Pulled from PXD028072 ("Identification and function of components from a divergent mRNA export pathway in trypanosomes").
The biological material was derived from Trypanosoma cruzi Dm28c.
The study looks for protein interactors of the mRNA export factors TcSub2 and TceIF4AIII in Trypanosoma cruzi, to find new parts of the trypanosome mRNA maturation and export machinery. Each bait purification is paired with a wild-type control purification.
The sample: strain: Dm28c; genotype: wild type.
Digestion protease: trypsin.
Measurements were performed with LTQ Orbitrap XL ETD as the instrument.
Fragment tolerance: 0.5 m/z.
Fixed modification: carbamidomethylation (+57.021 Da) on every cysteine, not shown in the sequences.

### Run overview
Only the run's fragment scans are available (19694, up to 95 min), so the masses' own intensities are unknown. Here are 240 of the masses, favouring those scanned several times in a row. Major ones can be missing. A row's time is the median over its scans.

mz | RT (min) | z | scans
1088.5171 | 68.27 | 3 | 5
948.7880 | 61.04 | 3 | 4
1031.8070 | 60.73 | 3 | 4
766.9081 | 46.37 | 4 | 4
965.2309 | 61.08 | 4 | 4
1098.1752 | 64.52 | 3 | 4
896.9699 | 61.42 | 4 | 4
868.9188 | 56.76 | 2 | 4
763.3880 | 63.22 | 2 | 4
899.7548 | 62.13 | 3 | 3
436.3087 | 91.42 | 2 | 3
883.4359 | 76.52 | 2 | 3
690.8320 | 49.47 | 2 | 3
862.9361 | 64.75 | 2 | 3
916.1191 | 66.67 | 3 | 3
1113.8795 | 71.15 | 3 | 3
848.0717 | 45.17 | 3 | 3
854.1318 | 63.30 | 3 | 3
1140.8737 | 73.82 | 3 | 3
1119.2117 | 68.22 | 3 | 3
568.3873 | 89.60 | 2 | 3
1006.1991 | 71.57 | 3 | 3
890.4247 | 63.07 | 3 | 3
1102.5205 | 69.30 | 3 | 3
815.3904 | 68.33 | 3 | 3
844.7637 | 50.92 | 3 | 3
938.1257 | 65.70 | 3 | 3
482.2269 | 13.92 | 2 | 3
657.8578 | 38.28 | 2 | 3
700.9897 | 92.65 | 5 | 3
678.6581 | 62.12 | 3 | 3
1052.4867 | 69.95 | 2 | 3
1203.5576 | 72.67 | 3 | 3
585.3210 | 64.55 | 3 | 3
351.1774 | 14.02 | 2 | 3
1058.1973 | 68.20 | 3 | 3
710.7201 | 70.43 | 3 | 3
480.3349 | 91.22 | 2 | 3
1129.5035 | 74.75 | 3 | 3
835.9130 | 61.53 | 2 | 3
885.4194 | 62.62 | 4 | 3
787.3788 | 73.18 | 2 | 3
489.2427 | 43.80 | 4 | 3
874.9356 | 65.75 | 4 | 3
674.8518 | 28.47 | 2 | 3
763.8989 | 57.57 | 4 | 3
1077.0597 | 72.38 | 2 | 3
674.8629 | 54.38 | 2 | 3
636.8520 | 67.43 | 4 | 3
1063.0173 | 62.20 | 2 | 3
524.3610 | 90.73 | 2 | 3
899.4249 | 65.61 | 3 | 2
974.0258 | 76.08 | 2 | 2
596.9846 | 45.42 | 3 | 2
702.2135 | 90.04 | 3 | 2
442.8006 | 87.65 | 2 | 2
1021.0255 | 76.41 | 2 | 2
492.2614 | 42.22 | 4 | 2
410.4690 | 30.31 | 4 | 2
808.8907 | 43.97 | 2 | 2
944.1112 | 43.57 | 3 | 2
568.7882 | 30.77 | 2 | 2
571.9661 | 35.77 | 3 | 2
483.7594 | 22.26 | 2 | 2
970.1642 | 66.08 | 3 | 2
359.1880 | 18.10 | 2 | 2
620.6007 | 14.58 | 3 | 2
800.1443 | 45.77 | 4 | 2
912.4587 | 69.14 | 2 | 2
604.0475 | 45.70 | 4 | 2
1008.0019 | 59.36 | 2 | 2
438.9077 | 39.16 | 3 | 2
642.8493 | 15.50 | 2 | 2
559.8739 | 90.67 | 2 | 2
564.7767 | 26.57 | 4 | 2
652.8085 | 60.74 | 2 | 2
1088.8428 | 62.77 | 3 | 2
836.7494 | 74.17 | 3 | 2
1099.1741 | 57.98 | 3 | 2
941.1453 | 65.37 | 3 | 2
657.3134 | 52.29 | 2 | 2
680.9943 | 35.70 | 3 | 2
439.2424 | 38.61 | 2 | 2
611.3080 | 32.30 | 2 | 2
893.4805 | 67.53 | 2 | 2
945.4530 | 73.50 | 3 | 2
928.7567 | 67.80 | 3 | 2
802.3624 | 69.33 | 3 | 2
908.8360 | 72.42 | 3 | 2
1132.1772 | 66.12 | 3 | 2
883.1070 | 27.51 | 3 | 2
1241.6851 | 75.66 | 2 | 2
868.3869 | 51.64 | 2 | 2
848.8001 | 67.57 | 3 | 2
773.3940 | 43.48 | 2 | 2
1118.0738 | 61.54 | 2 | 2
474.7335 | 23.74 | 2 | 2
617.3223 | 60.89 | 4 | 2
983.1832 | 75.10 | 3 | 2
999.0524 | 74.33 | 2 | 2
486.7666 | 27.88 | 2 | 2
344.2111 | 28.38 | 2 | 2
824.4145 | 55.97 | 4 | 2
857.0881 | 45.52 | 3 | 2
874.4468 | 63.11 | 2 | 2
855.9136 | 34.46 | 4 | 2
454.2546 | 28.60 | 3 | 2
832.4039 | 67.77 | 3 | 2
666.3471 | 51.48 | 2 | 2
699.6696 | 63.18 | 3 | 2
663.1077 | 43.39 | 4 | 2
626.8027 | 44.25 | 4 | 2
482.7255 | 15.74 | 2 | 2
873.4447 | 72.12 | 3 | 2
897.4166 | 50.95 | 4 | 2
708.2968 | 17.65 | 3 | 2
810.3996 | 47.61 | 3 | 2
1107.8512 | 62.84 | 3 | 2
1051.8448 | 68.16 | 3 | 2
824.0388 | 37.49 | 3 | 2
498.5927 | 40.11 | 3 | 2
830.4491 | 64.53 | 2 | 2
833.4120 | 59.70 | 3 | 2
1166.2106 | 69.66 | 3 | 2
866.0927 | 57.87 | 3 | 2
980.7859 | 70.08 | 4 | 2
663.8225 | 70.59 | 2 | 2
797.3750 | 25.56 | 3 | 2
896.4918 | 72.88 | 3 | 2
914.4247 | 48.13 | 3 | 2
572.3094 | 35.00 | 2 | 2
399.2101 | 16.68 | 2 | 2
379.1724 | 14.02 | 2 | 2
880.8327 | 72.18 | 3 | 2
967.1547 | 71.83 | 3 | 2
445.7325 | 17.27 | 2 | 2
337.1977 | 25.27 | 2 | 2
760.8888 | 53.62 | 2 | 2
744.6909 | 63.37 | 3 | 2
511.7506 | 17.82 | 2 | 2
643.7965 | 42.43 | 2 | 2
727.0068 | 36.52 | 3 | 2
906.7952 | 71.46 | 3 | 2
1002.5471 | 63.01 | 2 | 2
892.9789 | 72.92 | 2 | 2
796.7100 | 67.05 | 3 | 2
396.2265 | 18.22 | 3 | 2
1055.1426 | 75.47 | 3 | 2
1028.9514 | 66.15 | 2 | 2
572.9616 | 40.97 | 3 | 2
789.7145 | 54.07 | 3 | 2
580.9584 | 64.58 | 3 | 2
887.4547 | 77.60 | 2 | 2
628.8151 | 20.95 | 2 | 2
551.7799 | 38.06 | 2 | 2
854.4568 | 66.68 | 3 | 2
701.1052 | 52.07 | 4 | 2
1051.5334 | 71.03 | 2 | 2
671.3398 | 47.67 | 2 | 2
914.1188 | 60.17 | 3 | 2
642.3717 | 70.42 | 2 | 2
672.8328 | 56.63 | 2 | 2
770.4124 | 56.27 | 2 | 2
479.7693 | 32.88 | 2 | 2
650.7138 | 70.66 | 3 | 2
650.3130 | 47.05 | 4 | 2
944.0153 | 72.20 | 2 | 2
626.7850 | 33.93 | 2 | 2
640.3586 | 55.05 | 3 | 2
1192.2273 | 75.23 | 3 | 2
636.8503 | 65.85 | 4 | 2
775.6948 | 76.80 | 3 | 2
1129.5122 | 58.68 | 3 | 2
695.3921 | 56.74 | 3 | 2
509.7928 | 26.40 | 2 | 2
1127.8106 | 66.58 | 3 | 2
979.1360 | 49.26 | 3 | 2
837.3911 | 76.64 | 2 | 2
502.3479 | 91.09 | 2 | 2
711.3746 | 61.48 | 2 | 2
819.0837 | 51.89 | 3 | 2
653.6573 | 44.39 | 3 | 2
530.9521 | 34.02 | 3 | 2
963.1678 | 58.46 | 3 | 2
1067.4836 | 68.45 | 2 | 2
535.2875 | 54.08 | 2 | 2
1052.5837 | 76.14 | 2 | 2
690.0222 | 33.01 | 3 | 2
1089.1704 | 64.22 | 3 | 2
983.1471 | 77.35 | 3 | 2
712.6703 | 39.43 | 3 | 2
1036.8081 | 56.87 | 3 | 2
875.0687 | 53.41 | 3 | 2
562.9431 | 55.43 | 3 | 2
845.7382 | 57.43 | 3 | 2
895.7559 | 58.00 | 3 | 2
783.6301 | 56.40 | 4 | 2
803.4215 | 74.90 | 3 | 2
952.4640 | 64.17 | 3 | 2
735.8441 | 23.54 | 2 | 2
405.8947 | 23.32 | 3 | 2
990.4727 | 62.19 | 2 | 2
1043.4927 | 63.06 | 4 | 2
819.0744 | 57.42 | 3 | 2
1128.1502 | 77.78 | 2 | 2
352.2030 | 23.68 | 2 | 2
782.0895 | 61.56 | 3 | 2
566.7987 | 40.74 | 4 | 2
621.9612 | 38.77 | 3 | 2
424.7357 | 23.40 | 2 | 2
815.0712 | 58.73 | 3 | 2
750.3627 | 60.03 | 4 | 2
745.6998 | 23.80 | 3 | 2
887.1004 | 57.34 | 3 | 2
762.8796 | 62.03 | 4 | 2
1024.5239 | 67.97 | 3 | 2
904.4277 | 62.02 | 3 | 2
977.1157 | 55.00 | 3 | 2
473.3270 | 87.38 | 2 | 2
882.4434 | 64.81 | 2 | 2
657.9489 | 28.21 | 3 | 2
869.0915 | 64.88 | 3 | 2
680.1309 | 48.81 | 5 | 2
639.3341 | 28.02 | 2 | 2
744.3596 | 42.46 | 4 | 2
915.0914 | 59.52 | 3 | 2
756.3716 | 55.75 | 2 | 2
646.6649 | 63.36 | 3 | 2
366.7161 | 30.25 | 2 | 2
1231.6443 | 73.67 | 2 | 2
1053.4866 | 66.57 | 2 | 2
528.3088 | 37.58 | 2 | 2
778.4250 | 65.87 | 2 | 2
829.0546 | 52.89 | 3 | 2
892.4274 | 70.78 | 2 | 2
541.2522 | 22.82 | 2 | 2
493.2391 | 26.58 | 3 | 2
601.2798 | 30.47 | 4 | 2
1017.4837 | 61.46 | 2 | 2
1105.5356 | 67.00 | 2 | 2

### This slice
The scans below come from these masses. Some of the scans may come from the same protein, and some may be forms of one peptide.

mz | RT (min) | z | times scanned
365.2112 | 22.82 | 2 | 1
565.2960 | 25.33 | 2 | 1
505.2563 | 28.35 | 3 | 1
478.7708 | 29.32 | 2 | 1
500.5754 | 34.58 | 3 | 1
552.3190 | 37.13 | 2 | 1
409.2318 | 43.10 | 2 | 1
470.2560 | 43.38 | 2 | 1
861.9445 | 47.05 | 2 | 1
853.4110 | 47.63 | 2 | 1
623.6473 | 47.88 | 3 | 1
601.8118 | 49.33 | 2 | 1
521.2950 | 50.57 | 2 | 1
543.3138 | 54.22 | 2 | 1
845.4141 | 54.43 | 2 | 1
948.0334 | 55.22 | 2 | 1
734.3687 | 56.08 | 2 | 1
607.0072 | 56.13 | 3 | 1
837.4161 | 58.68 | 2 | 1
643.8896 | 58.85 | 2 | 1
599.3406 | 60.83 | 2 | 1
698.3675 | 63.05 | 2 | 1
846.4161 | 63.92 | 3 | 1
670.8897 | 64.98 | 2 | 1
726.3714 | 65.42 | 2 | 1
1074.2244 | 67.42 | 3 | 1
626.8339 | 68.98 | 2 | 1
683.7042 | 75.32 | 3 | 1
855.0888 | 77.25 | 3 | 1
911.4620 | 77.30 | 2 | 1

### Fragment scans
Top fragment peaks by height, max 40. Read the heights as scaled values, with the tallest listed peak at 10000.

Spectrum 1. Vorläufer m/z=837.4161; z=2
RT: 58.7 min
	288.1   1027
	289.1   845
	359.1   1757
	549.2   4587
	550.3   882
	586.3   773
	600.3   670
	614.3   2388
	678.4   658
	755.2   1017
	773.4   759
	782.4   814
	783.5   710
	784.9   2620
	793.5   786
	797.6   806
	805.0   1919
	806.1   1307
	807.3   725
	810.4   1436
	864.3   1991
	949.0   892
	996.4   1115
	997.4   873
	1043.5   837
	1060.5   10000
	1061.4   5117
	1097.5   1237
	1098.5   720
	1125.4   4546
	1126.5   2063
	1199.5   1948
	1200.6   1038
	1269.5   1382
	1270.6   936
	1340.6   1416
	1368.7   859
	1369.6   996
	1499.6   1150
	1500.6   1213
Assigned peaks: 288.1 (b2 or y2-H2O); 359.1 (b3); 549.2 (y5); 550.3 (y5 M+1); 586.3 (a5); 614.3 (b5); 678.4 (y6); 793.5 (b7-NH3); 810.4 (b7); 864.3 (y7); 996.4 (b8); 997.4 (b8 M+1); 1043.5 (y9-NH3); 1060.5 (y9); 1061.4 (y9 M+1); 1097.5 (a9); 1125.4 (b9); 1126.5 (b9 M+1); 1199.5 (y10-NH3); 1200.6 (y10-NH3 M+1); 1269.5 (b11); 1270.6 (b11 M+1); 1340.6 (a12); 1368.7 (b12 or y12-H2O); 1369.6 (y12-NH3); 1499.6 (b13); 1500.6 (y13)
Candidate peptides: {"(ac)-MNAVRPVWESGVMR": 0.99}
Protein: Cytochrome P450 (TCDM_06603, V5AWA4)

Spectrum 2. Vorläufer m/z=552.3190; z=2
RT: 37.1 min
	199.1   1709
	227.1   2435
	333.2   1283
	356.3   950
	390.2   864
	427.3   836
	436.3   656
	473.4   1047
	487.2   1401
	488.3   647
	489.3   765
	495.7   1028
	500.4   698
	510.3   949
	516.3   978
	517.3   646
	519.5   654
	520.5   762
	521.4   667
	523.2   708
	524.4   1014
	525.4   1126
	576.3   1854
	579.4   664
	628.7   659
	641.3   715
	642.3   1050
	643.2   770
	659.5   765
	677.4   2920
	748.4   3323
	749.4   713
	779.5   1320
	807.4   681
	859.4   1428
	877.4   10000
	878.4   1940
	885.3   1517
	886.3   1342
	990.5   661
Assigned peaks: 199.1 (a2); 227.1 (b2); 356.3 (b3); 390.2 (y4); 427.3 (b4); 489.3 (y5); 495.7 (y10 2+); 510.3 (b5-H2O); 576.3 (y6); 659.5 (y7-H2O); 677.4 (y7); 748.4 (y8); 749.4 (y8 M+1); 859.4 (y9-H2O); 877.4 (y9); 878.4 (y9 M+1); 990.5 (y10)
Candidate peptides: {"ILEATSVTAAK": 0.99}
Protein: Vacuolar protein 8 (TCDM_00439, V5BWU2)

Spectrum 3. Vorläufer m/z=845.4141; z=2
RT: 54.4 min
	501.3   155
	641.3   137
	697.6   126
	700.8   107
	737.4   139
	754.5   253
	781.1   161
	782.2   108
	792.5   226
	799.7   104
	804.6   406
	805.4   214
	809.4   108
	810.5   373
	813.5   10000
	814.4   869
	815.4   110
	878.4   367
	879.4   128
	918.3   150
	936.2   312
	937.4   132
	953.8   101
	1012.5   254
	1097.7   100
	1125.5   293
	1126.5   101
Assigned peaks: 792.5 (b7-H2O); 810.5 (b7); 1125.5 (b9); 1126.5 (b9 M+1)
Candidate peptides: {"(ac)-MNAVRPVWESGVM(ox)R": 0.40, "(ac)-M(ox)NAVRPVWESGVMR": 0.15}
Localization is not certain.
Protein: Cytochrome P450 (TCDM_06603, V5AWA4), if the peptide is right

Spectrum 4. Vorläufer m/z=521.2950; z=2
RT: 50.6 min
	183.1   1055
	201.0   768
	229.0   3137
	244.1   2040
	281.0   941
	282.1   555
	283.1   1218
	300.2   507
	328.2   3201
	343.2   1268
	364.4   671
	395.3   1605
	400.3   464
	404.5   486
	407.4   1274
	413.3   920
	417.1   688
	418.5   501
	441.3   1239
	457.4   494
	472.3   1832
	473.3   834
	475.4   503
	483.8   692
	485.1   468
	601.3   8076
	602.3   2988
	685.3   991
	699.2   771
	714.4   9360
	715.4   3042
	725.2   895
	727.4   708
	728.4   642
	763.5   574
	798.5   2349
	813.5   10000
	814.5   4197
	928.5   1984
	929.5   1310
Assigned peaks: 201.0 (a2); 229.0 (b2); 244.1 (y2); 300.2 (a3); 328.2 (b3); 343.2 (y3); 407.4 (y7 2+); 441.3 (b4); 472.3 (y4); 601.3 (y5); 602.3 (y5 M+1); 699.2 (b6); 714.4 (y6); 715.4 (y6 M+1); 798.5 (b7); 813.5 (y7); 814.5 (y7 M+1); 928.5 (y8); 929.5 (y8 M+1)
Candidate peptides: {"IDVLEEVPK": 0.99}
Protein: Cytochrome P450 (TCDM_06603, V5AWA4)

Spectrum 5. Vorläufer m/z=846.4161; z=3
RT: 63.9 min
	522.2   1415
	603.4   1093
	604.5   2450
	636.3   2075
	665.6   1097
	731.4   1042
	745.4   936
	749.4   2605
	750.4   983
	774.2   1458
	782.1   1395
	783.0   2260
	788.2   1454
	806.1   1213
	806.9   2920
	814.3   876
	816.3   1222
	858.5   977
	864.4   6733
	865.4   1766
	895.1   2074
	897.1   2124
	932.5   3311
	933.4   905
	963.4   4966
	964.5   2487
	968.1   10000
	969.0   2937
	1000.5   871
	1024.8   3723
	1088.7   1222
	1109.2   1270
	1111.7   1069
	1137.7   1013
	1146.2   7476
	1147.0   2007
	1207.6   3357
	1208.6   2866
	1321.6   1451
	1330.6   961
Assigned peaks: 522.2 (y4); 604.5 (y10 2+); 636.3 (y5); 665.6 (b12 2+); 731.4 (y6-H2O); 745.4 (b7); 749.4 (y6); 750.4 (y6 M+1); 783.0 (y13 2+); 788.2 (b14 2+); 858.5 (b8); 864.4 (y7); 865.4 (y7 M+1); 895.1 (b16 2+); 897.1 (y15 2+); 932.5 (y16 2+); 963.4 (y8); 964.5 (y8 M+1); 968.1 (y17 2+); 1024.8 (y18 2+); 1088.7 (y19 2+); 1146.2 (y20 2+); 1207.6 (y10); 1208.6 (y10 M+1); 1321.6 (y11); 1330.6 (b12)
Candidate peptides: {"VM(ox)DQIAAIDDKNPFVDLNEAFR": 0.99}
Protein: Cytochrome P450 (TCDM_06603, V5AWA4)

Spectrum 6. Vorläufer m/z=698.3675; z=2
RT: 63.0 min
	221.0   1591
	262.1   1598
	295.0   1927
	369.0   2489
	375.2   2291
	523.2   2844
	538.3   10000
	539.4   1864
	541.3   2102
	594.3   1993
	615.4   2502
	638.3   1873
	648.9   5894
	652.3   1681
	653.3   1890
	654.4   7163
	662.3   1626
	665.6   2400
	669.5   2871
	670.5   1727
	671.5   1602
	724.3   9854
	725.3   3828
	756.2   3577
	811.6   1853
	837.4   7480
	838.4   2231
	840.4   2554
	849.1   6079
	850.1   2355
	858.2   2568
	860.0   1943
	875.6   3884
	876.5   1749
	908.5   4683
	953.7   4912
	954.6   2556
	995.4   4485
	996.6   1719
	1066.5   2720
Assigned peaks: 262.1 (y2); 375.2 (y3); 538.3 (y4); 539.4 (y4 M+1); 541.3 (b6-H2O); 724.3 (y5); 725.3 (y5 M+1); 837.4 (y6); 838.4 (y6 M+1); 840.4 (b8-H2O); 908.5 (y7); 995.4 (y8); 996.6 (y8 M+1); 1066.5 (y9)
Candidate peptides: {"ETVASALWYLSR": 0.99}
Protein: Vacuolar protein 8 (TCDM_00439, V5BWU2)

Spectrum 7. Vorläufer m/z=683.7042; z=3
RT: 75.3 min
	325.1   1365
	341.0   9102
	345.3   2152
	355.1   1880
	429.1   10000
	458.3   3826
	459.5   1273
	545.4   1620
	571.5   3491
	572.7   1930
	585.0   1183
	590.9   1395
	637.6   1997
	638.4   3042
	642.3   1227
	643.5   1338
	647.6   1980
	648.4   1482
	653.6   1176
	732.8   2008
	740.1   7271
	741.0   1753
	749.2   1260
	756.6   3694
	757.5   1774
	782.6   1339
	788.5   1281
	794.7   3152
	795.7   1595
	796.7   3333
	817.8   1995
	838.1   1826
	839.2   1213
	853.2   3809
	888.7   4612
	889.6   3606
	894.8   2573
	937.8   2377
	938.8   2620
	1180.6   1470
Assigned peaks: 345.3 (y3); 458.3 (y4); 545.4 (b5); 571.5 (y5); 590.9 (b11 2+); 638.4 (b12-H2O 2+); 643.5 (y12-H2O 2+); 647.6 (b12 2+); 740.1 (b14 2+); 756.6 (y7); 757.5 (y7 M+1); 796.7 (b15 2+); 853.2 (y16 2+ or b16 2+); 888.7 (b17 2+); 1180.6 (b11)
Candidate peptides: {"TENTVSNTYAVLNALLAVR": 0.90}
Protein: Vacuolar protein 8 (TCDM_00439, V5BWU2)

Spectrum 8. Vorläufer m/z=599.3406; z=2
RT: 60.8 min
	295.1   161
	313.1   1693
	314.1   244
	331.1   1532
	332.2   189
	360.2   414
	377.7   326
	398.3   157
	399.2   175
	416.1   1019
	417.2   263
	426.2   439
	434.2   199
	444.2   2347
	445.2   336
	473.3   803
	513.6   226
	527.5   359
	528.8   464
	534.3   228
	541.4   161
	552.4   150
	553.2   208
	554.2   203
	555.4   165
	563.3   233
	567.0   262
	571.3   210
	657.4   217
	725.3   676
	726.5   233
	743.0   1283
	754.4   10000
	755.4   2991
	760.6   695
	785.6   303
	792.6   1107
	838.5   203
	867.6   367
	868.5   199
Assigned peaks: 313.1 (b3-H2O); 331.1 (b3); 360.2 (y3); 416.1 (a4); 426.2 (b4-H2O); 444.2 (b4); 445.2 (b4 M+1); 473.3 (y4); 541.4 (b5); 657.4 (y6); 725.3 (b7); 726.5 (b7 M+1); 754.4 (y7); 755.4 (y7 M+1); 838.5 (b8); 867.6 (y8); 868.5 (y8 M+1)
Candidate peptides: {"GSWLPALINAR": 0.99}
Protein: 60S ribosomal protein L29 (C3747_85g212, A0A2V2WMB3)

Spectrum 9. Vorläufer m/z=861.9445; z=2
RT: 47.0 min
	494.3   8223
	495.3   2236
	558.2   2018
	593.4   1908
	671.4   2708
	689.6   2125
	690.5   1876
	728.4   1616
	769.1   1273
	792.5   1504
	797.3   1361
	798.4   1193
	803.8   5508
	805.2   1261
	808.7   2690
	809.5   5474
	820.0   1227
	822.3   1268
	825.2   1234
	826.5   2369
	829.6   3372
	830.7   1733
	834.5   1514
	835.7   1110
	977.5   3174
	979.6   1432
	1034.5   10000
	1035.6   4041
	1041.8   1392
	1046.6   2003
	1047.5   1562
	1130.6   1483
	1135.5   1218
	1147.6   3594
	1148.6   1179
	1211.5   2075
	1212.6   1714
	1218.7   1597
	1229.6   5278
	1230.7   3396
Assigned peaks: 494.3 (y4); 495.3 (y4 M+1); 558.2 (b7-H2O); 593.4 (y5); 671.4 (b8-H2O); 728.4 (b9-H2O); 792.5 (y7); 977.5 (y9); 1034.5 (y10); 1035.6 (y10 M+1); 1130.6 (b13); 1147.6 (y11); 1148.6 (y11 M+1); 1218.7 (y12); 1229.6 (b14); 1230.7 (b14 M+1)
Candidate peptides: {"GFGTAAAIGGQAQVPSYK": 0.90}
Protein: Uncharacterized protein (TCDM_03043, V5BKG5)

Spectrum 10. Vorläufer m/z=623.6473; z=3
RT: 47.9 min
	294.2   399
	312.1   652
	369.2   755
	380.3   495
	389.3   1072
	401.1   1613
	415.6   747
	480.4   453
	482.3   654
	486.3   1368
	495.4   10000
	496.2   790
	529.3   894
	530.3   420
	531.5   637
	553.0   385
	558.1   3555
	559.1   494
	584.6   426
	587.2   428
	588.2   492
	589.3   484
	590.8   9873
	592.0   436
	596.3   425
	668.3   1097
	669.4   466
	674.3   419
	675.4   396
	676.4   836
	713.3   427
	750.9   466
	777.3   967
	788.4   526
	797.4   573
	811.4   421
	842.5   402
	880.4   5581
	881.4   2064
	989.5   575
Assigned peaks: 369.2 (b3); 389.3 (y6 2+); 401.1 (y3); 482.3 (b4); 486.3 (y8-H2O 2+); 495.4 (y8 2+); 529.3 (y4); 530.3 (y4 M+1); 553.0 (y9 2+); 668.3 (b5); 669.4 (b5 M+1); 676.4 (y5); 750.9 (y12 2+); 777.3 (y6); 880.4 (b7); 881.4 (b7 M+1); 989.5 (y8)
Candidate peptides: {"RPDIWPDPDTFKPER": 0.99}
Protein: Cytochrome P450 (TCDM_06603, V5AWA4)

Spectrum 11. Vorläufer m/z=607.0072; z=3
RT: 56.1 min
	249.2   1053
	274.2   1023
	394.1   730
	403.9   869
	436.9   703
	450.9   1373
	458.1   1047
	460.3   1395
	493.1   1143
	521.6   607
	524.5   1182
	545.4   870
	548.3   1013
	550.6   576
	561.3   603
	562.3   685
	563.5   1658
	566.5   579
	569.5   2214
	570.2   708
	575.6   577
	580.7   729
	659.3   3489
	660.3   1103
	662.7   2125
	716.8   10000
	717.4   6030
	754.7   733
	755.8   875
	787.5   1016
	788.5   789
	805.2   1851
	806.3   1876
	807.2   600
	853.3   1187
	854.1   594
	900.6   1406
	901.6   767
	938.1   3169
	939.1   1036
Assigned peaks: 394.1 (b8 2+); 403.9 (y7 2+); 450.9 (b9 2+); 458.1 (y3); 460.3 (y8 2+); 545.4 (y4); 569.5 (y16 3+); 580.7 (b11 2+); 659.3 (y6); 660.3 (y6 M+1); 755.8 (y14 2+); 787.5 (b8); 805.2 (y15 2+); 806.3 (y7); 807.2 (y7 M+1); 853.3 (y16 2+); 900.6 (b9); 901.6 (b9 M+1)
Candidate peptides: {"IPVVGHALILM(ox)GGSPWR": 0.99}
Protein: Cytochrome P450 (TCDM_06603, V5AWA4)

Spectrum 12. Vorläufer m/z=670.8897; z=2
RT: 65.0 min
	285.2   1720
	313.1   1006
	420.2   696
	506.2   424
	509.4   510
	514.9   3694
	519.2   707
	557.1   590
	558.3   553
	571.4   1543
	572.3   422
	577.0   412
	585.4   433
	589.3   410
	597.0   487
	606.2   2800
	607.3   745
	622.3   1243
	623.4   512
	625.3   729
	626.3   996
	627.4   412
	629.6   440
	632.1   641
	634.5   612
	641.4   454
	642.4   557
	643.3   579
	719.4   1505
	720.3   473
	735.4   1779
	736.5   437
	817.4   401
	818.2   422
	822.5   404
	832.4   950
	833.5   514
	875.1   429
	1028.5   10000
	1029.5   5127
Assigned peaks: 285.2 (a4); 313.1 (b4); 420.2 (y3); 509.4 (b6); 514.9 (y9 2+); 519.2 (y4); 571.4 (y10 2+); 606.2 (y5); 607.3 (y5 M+1); 622.3 (b7); 623.4 (b7 M+1); 626.3 (y12-H2O 2+); 719.4 (y6); 720.3 (y6 M+1); 735.4 (b8); 736.5 (b8 M+1); 822.5 (b9); 832.4 (y7); 833.5 (y7 M+1); 1028.5 (y9); 1029.5 (y9 M+1)
Candidate peptides: {"AGAIPVLLSVMNR": 0.99}
Protein: Vacuolar protein 8 (TCDM_00439, V5BWU2)

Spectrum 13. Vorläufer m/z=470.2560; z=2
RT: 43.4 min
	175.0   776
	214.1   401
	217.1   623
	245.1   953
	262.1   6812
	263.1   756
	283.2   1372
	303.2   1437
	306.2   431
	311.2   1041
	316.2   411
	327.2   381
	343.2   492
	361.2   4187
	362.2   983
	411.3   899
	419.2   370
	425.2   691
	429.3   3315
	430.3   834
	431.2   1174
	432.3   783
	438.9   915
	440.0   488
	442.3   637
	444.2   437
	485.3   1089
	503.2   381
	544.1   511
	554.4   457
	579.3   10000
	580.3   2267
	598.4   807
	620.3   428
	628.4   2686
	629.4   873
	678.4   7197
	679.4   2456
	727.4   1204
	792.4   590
Assigned peaks: 175.0 (y1); 245.1 (b2-NH3); 262.1 (b2); 303.2 (y2); 343.2 (b3-H2O); 361.2 (b3); 362.2 (b3 M+1); 579.3 (y4); 580.3 (y4 M+1); 620.3 (b5-NH3); 678.4 (y5); 679.4 (y5 M+1); 792.4 (y6)
Candidate peptides: {"FNVLYQR": 0.99}
Protein: Cytochrome P450 (TCDM_06603, V5AWA4)

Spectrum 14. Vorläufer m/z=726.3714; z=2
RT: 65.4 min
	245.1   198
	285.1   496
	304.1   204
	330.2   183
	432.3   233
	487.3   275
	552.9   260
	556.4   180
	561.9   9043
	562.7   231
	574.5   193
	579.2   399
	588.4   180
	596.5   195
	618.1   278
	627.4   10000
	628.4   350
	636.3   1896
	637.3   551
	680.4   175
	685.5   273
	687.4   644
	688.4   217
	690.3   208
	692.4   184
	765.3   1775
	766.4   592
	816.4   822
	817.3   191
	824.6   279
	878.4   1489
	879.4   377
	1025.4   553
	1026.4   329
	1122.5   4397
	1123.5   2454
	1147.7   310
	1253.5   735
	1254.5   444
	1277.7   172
Assigned peaks: 304.1 (y2); 330.2 (b3); 432.3 (y3); 552.9 (y9-H2O 2+); 561.9 (y9 2+); 579.2 (y4); 627.4 (y10 2+); 636.3 (y5); 637.3 (y5 M+1); 687.4 (b6); 688.4 (b6 M+1); 765.3 (y6); 766.4 (y6 M+1); 816.4 (b7); 817.3 (b7 M+1); 878.4 (y7); 879.4 (y7 M+1); 1025.4 (y8); 1026.4 (y8 M+1); 1122.5 (y9); 1123.5 (y9 M+1); 1253.5 (y10); 1254.5 (y10 M+1)
Candidate peptides: {"VVMPFLEGFQER": 0.99}
Protein: Cytochrome P450 (TCDM_06603, V5AWA4)

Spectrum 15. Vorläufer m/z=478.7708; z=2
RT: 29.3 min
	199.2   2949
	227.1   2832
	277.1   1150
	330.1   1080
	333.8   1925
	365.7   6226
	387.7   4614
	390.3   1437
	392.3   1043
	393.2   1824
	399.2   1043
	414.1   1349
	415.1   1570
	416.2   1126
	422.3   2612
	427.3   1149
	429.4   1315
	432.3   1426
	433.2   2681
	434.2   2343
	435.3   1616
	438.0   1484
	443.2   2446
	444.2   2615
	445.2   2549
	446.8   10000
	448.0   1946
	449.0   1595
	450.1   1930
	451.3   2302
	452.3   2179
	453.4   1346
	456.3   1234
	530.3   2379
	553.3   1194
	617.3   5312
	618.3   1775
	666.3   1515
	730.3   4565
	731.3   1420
Assigned peaks: 199.2 (a2); 227.1 (b2); 365.7 (y6 2+); 393.2 (y3); 422.3 (y7 2+); 427.3 (b4); 530.3 (y4); 617.3 (y5); 618.3 (y5 M+1); 730.3 (y6); 731.3 (y6 M+1)
Candidate peptides: {"LLLSHAM(ox)R": 0.99}
Protein: Cytochrome P450 (TCDM_06603, V5AWA4)

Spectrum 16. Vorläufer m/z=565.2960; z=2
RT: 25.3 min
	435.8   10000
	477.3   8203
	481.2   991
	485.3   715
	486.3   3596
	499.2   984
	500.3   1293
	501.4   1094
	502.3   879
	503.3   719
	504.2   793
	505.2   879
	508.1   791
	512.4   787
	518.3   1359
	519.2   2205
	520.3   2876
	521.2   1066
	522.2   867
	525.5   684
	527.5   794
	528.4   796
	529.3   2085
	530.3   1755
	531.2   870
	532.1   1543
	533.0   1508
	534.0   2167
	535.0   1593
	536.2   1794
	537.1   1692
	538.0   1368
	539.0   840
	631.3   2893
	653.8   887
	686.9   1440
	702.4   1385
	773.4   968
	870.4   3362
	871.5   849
Assigned peaks: 435.8 (y10 2+); 477.3 (y11-H2O 2+); 481.2 (b6-H2O); 486.3 (y11 2+); 499.2 (b6); 631.3 (y7); 702.4 (y8); 773.4 (y9); 870.4 (y10); 871.5 (y10 M+1)
Candidate peptides: {"SATPAAPASTAGK": 0.95}
Protein: Nucleolar GTP-binding protein 1 (TCDM_01635, V5BYN7)

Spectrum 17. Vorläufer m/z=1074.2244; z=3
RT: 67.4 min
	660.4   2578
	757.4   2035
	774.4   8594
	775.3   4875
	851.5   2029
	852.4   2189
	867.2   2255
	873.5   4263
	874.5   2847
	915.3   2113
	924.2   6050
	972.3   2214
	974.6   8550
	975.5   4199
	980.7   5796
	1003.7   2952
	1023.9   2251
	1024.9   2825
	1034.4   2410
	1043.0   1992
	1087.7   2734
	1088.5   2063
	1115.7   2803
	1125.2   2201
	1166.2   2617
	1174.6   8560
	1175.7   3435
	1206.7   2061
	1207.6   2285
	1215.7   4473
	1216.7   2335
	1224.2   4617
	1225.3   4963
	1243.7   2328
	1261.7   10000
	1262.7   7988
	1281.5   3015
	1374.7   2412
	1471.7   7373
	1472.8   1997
Assigned peaks: 660.4 (y5 or b12 2+); 757.4 (y6-NH3); 774.4 (y6); 775.3 (y6 M+1); 852.4 (b7); 873.5 (y7); 874.5 (y7 M+1); 915.3 (b18-H2O 2+); 924.2 (b18 2+); 974.6 (y8); 975.5 (y8 M+1); 980.7 (b19 2+); 1023.9 (b20 2+); 1087.7 (y9); 1088.5 (y9 M+1); 1174.6 (y10); 1175.7 (y10 M+1); 1206.7 (b11); 1224.2 (b24 2+); 1243.7 (y11-H2O); 1261.7 (y11); 1262.7 (y11 M+1); 1281.5 (b25 2+); 1374.7 (y12)
Candidate peptides: {"LLREPDQPSAVLEQAAGAISSLTVNNQENR": 0.90}
Protein: Vacuolar protein 8 (TCDM_00439, V5BWU2)

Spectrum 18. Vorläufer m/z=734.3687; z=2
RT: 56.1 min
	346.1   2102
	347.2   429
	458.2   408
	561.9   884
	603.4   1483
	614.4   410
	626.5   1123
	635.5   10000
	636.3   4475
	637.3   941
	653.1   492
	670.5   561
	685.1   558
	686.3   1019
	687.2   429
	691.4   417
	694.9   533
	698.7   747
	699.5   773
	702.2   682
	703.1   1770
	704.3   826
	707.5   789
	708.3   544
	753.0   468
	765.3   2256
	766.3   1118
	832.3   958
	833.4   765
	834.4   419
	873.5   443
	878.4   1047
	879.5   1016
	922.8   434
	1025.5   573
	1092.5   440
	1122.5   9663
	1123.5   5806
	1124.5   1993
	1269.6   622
Against scan 14, this peptide measures about 15.99 Da heavier. Recurring here: scan 14's y5, y6, y7, y8, y9 and y9 2+. Moved by the same mass, divided by the ion's charge: scan 14's b3 to 346.1, b7 to 832.3, y10 to 1269.6, y10 2+ to 635.5.
Assigned peaks: 346.1 (b3); 561.9 (y9 2+); 626.5 (y10-H2O 2+); 635.5 (y10 2+); 636.3 (y5); 637.3 (y5 M+1); 686.3 (b6-NH3); 687.2 (b6-NH3 M+1); 765.3 (y6); 766.3 (y6 M+1); 832.3 (b7); 878.4 (y7); 1025.5 (y8); 1122.5 (y9); 1123.5 (y9 M+1); 1269.6 (y10)
Candidate peptides: {"VVM(ox)PFLEGFQER": 0.99}
Protein: Cytochrome P450 (TCDM_06603, V5AWA4)

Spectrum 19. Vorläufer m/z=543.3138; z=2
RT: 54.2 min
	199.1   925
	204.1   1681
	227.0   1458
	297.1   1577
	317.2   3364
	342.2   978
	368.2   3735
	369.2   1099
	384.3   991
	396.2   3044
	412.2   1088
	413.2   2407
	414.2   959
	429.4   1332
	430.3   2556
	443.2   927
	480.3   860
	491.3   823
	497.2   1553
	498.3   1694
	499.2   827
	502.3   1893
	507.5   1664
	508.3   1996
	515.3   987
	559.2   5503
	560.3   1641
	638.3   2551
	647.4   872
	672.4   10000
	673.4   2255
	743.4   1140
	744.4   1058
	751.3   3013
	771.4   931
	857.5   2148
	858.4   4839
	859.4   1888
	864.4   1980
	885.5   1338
Assigned peaks: 204.1 (y2); 297.1 (b4-H2O); 317.2 (y3); 396.2 (b5-H2O); 412.2 (y4-H2O); 413.2 (y4-NH3); 430.3 (y4); 515.3 (a6); 638.3 (b7-H2O); 672.4 (y6); 673.4 (y6 M+1); 751.3 (b8-H2O); 771.4 (y7); 864.4 (b9-H2O); 885.5 (y9)
Candidate peptides: {"EAGGVELLLGK": 0.99}
Protein: Vacuolar protein 8 (TCDM_00439, V5BWU2)

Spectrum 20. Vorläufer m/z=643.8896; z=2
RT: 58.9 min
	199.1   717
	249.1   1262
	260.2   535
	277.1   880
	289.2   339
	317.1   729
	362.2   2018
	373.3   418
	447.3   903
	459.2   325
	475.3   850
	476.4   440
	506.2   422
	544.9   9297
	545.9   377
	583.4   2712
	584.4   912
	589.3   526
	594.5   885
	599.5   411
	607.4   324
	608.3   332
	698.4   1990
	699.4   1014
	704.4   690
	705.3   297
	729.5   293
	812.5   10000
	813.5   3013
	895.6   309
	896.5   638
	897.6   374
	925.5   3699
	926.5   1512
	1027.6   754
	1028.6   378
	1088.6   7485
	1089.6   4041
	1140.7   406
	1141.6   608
Assigned peaks: 199.1 (b2); 260.2 (y2); 362.2 (b3); 373.3 (y3); 447.3 (a4); 475.3 (b4); 544.9 (y9 2+); 583.4 (y5); 584.4 (y5 M+1); 589.3 (b5); 594.5 (y10 2+); 698.4 (y6); 699.4 (y6 M+1); 704.4 (b6); 705.3 (b6 M+1); 812.5 (y7); 813.5 (y7 M+1); 896.5 (b8-H2O); 925.5 (y8); 926.5 (y8 M+1); 1027.6 (b9); 1028.6 (b9 M+1); 1088.6 (y9); 1089.6 (y9 M+1); 1140.7 (b10)
Candidate peptides: {"VVYINDPLLLK": 0.99}
Protein: Cytochrome P450 (TCDM_06603, V5AWA4)

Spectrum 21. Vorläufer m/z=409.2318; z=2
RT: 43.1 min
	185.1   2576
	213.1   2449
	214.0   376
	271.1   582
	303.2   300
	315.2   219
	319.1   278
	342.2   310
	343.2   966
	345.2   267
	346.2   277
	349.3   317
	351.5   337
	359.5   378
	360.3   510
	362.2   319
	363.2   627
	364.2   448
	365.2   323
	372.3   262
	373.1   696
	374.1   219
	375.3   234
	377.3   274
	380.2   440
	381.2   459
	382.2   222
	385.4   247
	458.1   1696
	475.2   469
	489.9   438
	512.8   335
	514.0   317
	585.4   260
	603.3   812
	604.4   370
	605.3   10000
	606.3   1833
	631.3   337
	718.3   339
Assigned peaks: 185.1 (a2); 213.1 (b2); 303.2 (y5 2+); 342.2 (b3-H2O); 343.2 (y3); 360.3 (b3); 458.1 (y4); 475.2 (b4); 605.3 (y5); 606.3 (y5 M+1); 718.3 (y6)
Candidate peptides: {"VLFDPAR": 0.95}
Protein: Cytochrome P450 (TCDM_06603, V5AWA4)

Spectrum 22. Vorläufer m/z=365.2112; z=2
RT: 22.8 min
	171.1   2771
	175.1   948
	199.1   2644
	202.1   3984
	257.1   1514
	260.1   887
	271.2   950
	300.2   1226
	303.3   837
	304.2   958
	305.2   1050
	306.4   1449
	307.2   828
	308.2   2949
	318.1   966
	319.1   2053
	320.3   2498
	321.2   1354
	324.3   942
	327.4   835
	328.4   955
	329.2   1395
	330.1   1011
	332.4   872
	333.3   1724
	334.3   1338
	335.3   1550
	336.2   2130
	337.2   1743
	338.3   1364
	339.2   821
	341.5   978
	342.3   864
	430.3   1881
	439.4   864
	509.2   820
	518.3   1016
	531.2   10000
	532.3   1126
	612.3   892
Assigned peaks: 171.1 (a2); 199.1 (b2); 300.2 (b3); 430.3 (y4); 531.2 (y5); 532.3 (y5 M+1); 612.3 (y6-H2O)
Candidate peptides: {"VVTPEGK": 0.40}
Protein: a variant or close relative of Cytochrome P450 (TCDM_06603, V5AWA4), if the peptide is right

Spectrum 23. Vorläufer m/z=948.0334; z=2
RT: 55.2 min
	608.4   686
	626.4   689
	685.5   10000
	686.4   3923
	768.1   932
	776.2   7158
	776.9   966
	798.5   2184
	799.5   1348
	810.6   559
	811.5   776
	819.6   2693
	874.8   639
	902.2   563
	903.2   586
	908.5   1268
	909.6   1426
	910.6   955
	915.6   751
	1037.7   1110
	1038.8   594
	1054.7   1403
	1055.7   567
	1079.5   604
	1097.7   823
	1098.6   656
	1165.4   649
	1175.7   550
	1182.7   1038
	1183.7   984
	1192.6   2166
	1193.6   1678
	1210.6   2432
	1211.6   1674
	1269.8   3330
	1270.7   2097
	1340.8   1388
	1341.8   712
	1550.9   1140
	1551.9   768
Assigned peaks: 608.4 (b7-H2O); 626.4 (b7); 685.5 (y6); 686.4 (y6 M+1); 776.2 (y14 2+); 798.5 (y7); 799.5 (y7 M+1); 810.6 (y15-H2O 2+); 819.6 (y15 2+); 908.5 (y8-H2O); 909.6 (y8-NH3); 910.6 (y8-NH3 M+1); 1037.7 (y9-NH3); 1038.8 (y9-NH3 M+1); 1054.7 (y9); 1055.7 (y9 M+1); 1079.5 (b11-H2O); 1097.7 (b11); 1098.6 (b11 M+1); 1182.7 (y10); 1192.6 (b12-H2O); 1210.6 (b12); 1211.6 (b12 M+1); 1269.8 (y11); 1270.7 (y11 M+1); 1340.8 (y12); 1341.8 (y12 M+1); 1550.9 (y14); 1551.9 (y14 M+1)
Candidate peptides: {"ASVSPLASQQQLPSLQLK": 0.90}
Protein: Vacuolar protein 8 (TCDM_00439, V5BWU2)

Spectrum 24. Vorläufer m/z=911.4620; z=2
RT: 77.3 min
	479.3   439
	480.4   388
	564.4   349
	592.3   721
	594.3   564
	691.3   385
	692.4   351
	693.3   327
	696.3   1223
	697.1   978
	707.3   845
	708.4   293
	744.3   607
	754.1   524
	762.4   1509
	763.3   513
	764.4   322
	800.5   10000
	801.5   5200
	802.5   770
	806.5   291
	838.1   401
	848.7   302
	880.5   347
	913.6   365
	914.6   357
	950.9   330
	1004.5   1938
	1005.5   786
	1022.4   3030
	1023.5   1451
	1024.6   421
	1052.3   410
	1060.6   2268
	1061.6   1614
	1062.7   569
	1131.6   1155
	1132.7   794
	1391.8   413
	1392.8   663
Assigned peaks: 691.3 (b6); 696.3 (y12 2+); 744.3 (b7-H2O); 754.1 (y13 2+); 762.4 (b7); 763.3 (b7 M+1); 800.5 (y7); 801.5 (y7 M+1); 913.6 (y8); 1004.5 (b9-H2O); 1022.4 (b9); 1023.5 (b9 M+1); 1060.6 (y9); 1061.6 (y9 M+1); 1131.6 (y10); 1132.7 (y10 M+1); 1391.8 (y12)
Candidate peptides: {"DTVDPYAFIPFINGPR": 0.90}
Protein: Cytochrome P450 (TCDM_06603, V5AWA4)

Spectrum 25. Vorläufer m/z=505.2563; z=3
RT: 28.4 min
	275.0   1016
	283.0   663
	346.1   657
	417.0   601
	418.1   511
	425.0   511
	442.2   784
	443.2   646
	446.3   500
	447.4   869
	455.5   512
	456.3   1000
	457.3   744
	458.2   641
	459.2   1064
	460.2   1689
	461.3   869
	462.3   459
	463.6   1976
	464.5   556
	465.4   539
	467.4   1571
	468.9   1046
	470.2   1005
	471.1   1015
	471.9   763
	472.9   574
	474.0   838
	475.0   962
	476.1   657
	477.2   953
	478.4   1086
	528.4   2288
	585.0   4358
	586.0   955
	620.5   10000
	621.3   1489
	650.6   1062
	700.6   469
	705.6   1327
Assigned peaks: 275.0 (b2); 346.1 (b3); 442.2 (b4-NH3); 456.3 (y4); 459.2 (b4); 467.4 (y12 3+); 528.4 (y9 2+); 585.0 (y10 2+); 620.5 (y11 2+); 700.6 (y12 2+)
Candidate peptides: {"NCAINDQNKPAIR": 0.90}
Protein: Vacuolar protein 8 (TCDM_00439, V5BWU2)

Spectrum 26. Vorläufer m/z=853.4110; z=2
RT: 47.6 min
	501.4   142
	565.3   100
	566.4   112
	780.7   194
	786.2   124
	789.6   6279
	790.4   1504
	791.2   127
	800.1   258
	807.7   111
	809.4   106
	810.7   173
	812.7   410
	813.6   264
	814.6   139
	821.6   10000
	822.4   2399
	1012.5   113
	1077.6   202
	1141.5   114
Assigned peaks: 565.3 (y5); 1012.5 (b8)
Candidate peptides: {"(ac)-M(ox)NAVRPVWESGVM(ox)R": 0.60}
Protein: Cytochrome P450 (TCDM_06603, V5AWA4), if the peptide is right

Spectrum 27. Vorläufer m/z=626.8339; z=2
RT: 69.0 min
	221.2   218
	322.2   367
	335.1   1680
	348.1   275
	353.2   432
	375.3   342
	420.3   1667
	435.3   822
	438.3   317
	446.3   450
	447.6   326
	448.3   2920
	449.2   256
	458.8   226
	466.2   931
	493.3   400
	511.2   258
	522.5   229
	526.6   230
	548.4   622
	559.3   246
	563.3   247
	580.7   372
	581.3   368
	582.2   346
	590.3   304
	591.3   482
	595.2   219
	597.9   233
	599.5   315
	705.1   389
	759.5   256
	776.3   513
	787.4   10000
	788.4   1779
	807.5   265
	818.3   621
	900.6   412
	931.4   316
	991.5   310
Assigned peaks: 335.1 (b4-H2O); 353.2 (b4); 375.3 (y3); 438.3 (a5); 446.3 (y4); 448.3 (b5-H2O); 466.2 (b5); 559.3 (y5); 563.3 (b6); 787.4 (y7); 788.4 (y7 M+1); 807.5 (b8); 900.6 (y8); 991.5 (b10)
Candidate peptides: {"(pyro)-QPGSIPMLALDK": 0.99}
Protein: Vacuolar protein 8 (TCDM_00439, V5BWU2)

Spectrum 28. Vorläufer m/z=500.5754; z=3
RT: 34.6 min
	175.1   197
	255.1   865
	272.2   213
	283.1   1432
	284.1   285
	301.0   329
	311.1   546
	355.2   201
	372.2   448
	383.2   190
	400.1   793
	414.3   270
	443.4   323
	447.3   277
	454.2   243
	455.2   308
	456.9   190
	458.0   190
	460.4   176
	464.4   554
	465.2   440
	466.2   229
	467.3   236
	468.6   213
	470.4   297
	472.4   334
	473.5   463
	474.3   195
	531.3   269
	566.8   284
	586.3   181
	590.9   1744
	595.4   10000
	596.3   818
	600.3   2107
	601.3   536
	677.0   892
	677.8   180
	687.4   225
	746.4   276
Assigned peaks: 283.1 (a2); 311.1 (b2); 414.3 (y3-H2O); 566.8 (y11 2+); 595.4 (y12 2+); 677.0 (y13 2+)
Candidate peptides: {"FYGADAGATDVEKR": 0.90}
Protein: Cytochrome P450 (TCDM_06603, V5AWA4)

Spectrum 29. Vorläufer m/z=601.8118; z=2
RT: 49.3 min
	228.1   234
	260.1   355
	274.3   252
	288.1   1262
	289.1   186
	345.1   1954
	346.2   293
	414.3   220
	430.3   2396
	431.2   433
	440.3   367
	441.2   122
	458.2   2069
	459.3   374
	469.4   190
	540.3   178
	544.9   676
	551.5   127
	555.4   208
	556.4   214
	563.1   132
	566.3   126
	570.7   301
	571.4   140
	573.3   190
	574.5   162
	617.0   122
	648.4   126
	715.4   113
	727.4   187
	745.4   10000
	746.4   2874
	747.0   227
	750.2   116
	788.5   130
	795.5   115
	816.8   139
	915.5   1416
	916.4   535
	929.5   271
Assigned peaks: 260.1 (a2); 274.3 (y2); 288.1 (b2); 345.1 (b3); 430.3 (a4); 440.3 (b4-H2O); 441.2 (b4-H2O M+1); 458.2 (b4); 555.4 (b5); 745.4 (y7); 746.4 (y7 M+1); 915.5 (y9); 916.4 (y9 M+1); 929.5 (b9)
Candidate peptides: {"TWGIPTASDVR": 0.99}
Protein: Cytochrome P450 (TCDM_06603, V5AWA4)

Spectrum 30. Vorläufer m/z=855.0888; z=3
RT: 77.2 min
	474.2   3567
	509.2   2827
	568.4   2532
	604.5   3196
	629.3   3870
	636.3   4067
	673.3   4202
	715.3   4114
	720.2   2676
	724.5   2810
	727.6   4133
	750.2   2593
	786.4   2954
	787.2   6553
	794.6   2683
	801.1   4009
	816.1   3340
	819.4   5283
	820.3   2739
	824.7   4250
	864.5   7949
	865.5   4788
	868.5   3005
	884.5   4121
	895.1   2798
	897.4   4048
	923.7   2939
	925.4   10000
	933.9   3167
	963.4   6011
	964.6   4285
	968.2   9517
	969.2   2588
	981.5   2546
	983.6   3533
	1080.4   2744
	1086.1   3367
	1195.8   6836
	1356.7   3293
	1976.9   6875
Assigned peaks: 604.5 (y10 2+); 629.3 (b5); 636.3 (y5); 720.2 (y19-H2O 3+); 727.6 (b13 2+); 801.1 (b14 2+); 864.5 (y7); 865.5 (y7 M+1); 884.5 (b8); 897.4 (y15 2+); 923.7 (y16-H2O 2+); 963.4 (y8); 968.2 (y17 2+); 981.5 (b9-H2O); 1080.4 (y19-NH3 2+); 1086.1 (b19 2+); 1356.7 (b12)
Candidate peptides: {"(+26)-VM(ox)DQIAAIDDKNPFVDLNEAFR": 0.35}
Protein: Cytochrome P450 (TCDM_06603, V5AWA4), if the peptide is right

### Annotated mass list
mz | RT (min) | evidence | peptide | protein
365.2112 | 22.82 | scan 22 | VVTPEGK (only a guess) | a variant or close relative of Cytochrome P450 (V5AWA4), if the peptide is right
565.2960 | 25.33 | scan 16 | SATPAAPASTAGK | Nucleolar GTP-binding protein 1 (V5BYN7)
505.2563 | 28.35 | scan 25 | NCAINDQNKPAIR | Vacuolar protein 8 (V5BWU2)
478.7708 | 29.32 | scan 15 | LLLSHAM(ox)R | Cytochrome P450 (V5AWA4)
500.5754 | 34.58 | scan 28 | FYGADAGATDVEKR | Cytochrome P450 (V5AWA4)
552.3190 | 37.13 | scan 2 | ILEATSVTAAK | Vacuolar protein 8 (V5BWU2)
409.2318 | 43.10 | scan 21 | VLFDPAR | Cytochrome P450 (V5AWA4)
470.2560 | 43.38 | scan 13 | FNVLYQR | Cytochrome P450 (V5AWA4)
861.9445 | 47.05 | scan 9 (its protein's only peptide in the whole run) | GFGTAAAIGGQAQVPSYK | Uncharacterized protein (V5BKG5) (rests on one peptide)
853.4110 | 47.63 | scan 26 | (ac)-M(ox)NAVRPVWESGVM(ox)R (uncertain) | Cytochrome P450 (V5AWA4), if the peptide is right
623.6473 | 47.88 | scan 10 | RPDIWPDPDTFKPER | Cytochrome P450 (V5AWA4)
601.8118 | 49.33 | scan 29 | TWGIPTASDVR | Cytochrome P450 (V5AWA4)
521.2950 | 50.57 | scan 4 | IDVLEEVPK | Cytochrome P450 (V5AWA4)
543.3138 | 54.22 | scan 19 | EAGGVELLLGK | Vacuolar protein 8 (V5BWU2)
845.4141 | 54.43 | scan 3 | (ac)-MNAVRPVWESGVM(ox)R (only a guess) | Cytochrome P450 (V5AWA4), if the peptide is right
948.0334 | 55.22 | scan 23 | ASVSPLASQQQLPSLQLK | Vacuolar protein 8 (V5BWU2)
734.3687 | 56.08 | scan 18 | VVM(ox)PFLEGFQER | Cytochrome P450 (V5AWA4)
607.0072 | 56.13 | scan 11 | IPVVGHALILM(ox)GGSPWR | Cytochrome P450 (V5AWA4)
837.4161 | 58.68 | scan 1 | (ac)-MNAVRPVWESGVMR | Cytochrome P450 (V5AWA4)
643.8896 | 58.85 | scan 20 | VVYINDPLLLK | Cytochrome P450 (V5AWA4)
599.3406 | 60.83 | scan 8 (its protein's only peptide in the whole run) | GSWLPALINAR | 60S ribosomal protein L29 (A0A2V2WMB3) (rests on one peptide)
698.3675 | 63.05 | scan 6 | ETVASALWYLSR | Vacuolar protein 8 (V5BWU2)
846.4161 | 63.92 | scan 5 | VM(ox)DQIAAIDDKNPFVDLNEAFR | Cytochrome P450 (V5AWA4)
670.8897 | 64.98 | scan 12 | AGAIPVLLSVMNR | Vacuolar protein 8 (V5BWU2)
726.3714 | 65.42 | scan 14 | VVMPFLEGFQER | Cytochrome P450 (V5AWA4)
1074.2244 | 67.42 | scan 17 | LLREPDQPSAVLEQAAGAISSLTVNNQENR | Vacuolar protein 8 (V5BWU2)
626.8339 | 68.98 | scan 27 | (pyro)-QPGSIPMLALDK | Vacuolar protein 8 (V5BWU2)
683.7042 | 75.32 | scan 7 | TENTVSNTYAVLNALLAVR | Vacuolar protein 8 (V5BWU2)
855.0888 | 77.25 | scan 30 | (+26)-VM(ox)DQIAAIDDKNPFVDLNEAFR (only a guess) | Cytochrome P450 (V5AWA4), if the peptide is right
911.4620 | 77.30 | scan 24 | DTVDPYAFIPFINGPR | Cytochrome P450 (V5AWA4)

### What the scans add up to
- Scans 1, 4, 5, 10, 11, 13, 14, 15, 18, 20, 21, 24, 28 and 29: 13 peptides of Cytochrome P450 (TCDM_06603, V5AWA4). These scans cover residues 1-14, 67-83, 113-130, 172-188, 197-218, 262-273, 364-370, 382-392, 454-468, 488-503 and 530-543 of its 573 residues. Scans 3, 22, 26 and 30 may belong here too.
- Scans 2, 6, 7, 12, 17, 19, 23, 25 and 27: 9 peptides of Vacuolar protein 8 (TCDM_00439, V5BWU2). These scans cover residues 104-116, 153-176, 184-195, 225-235, 294-323, 341-370 and 424-442 of its 548 residues.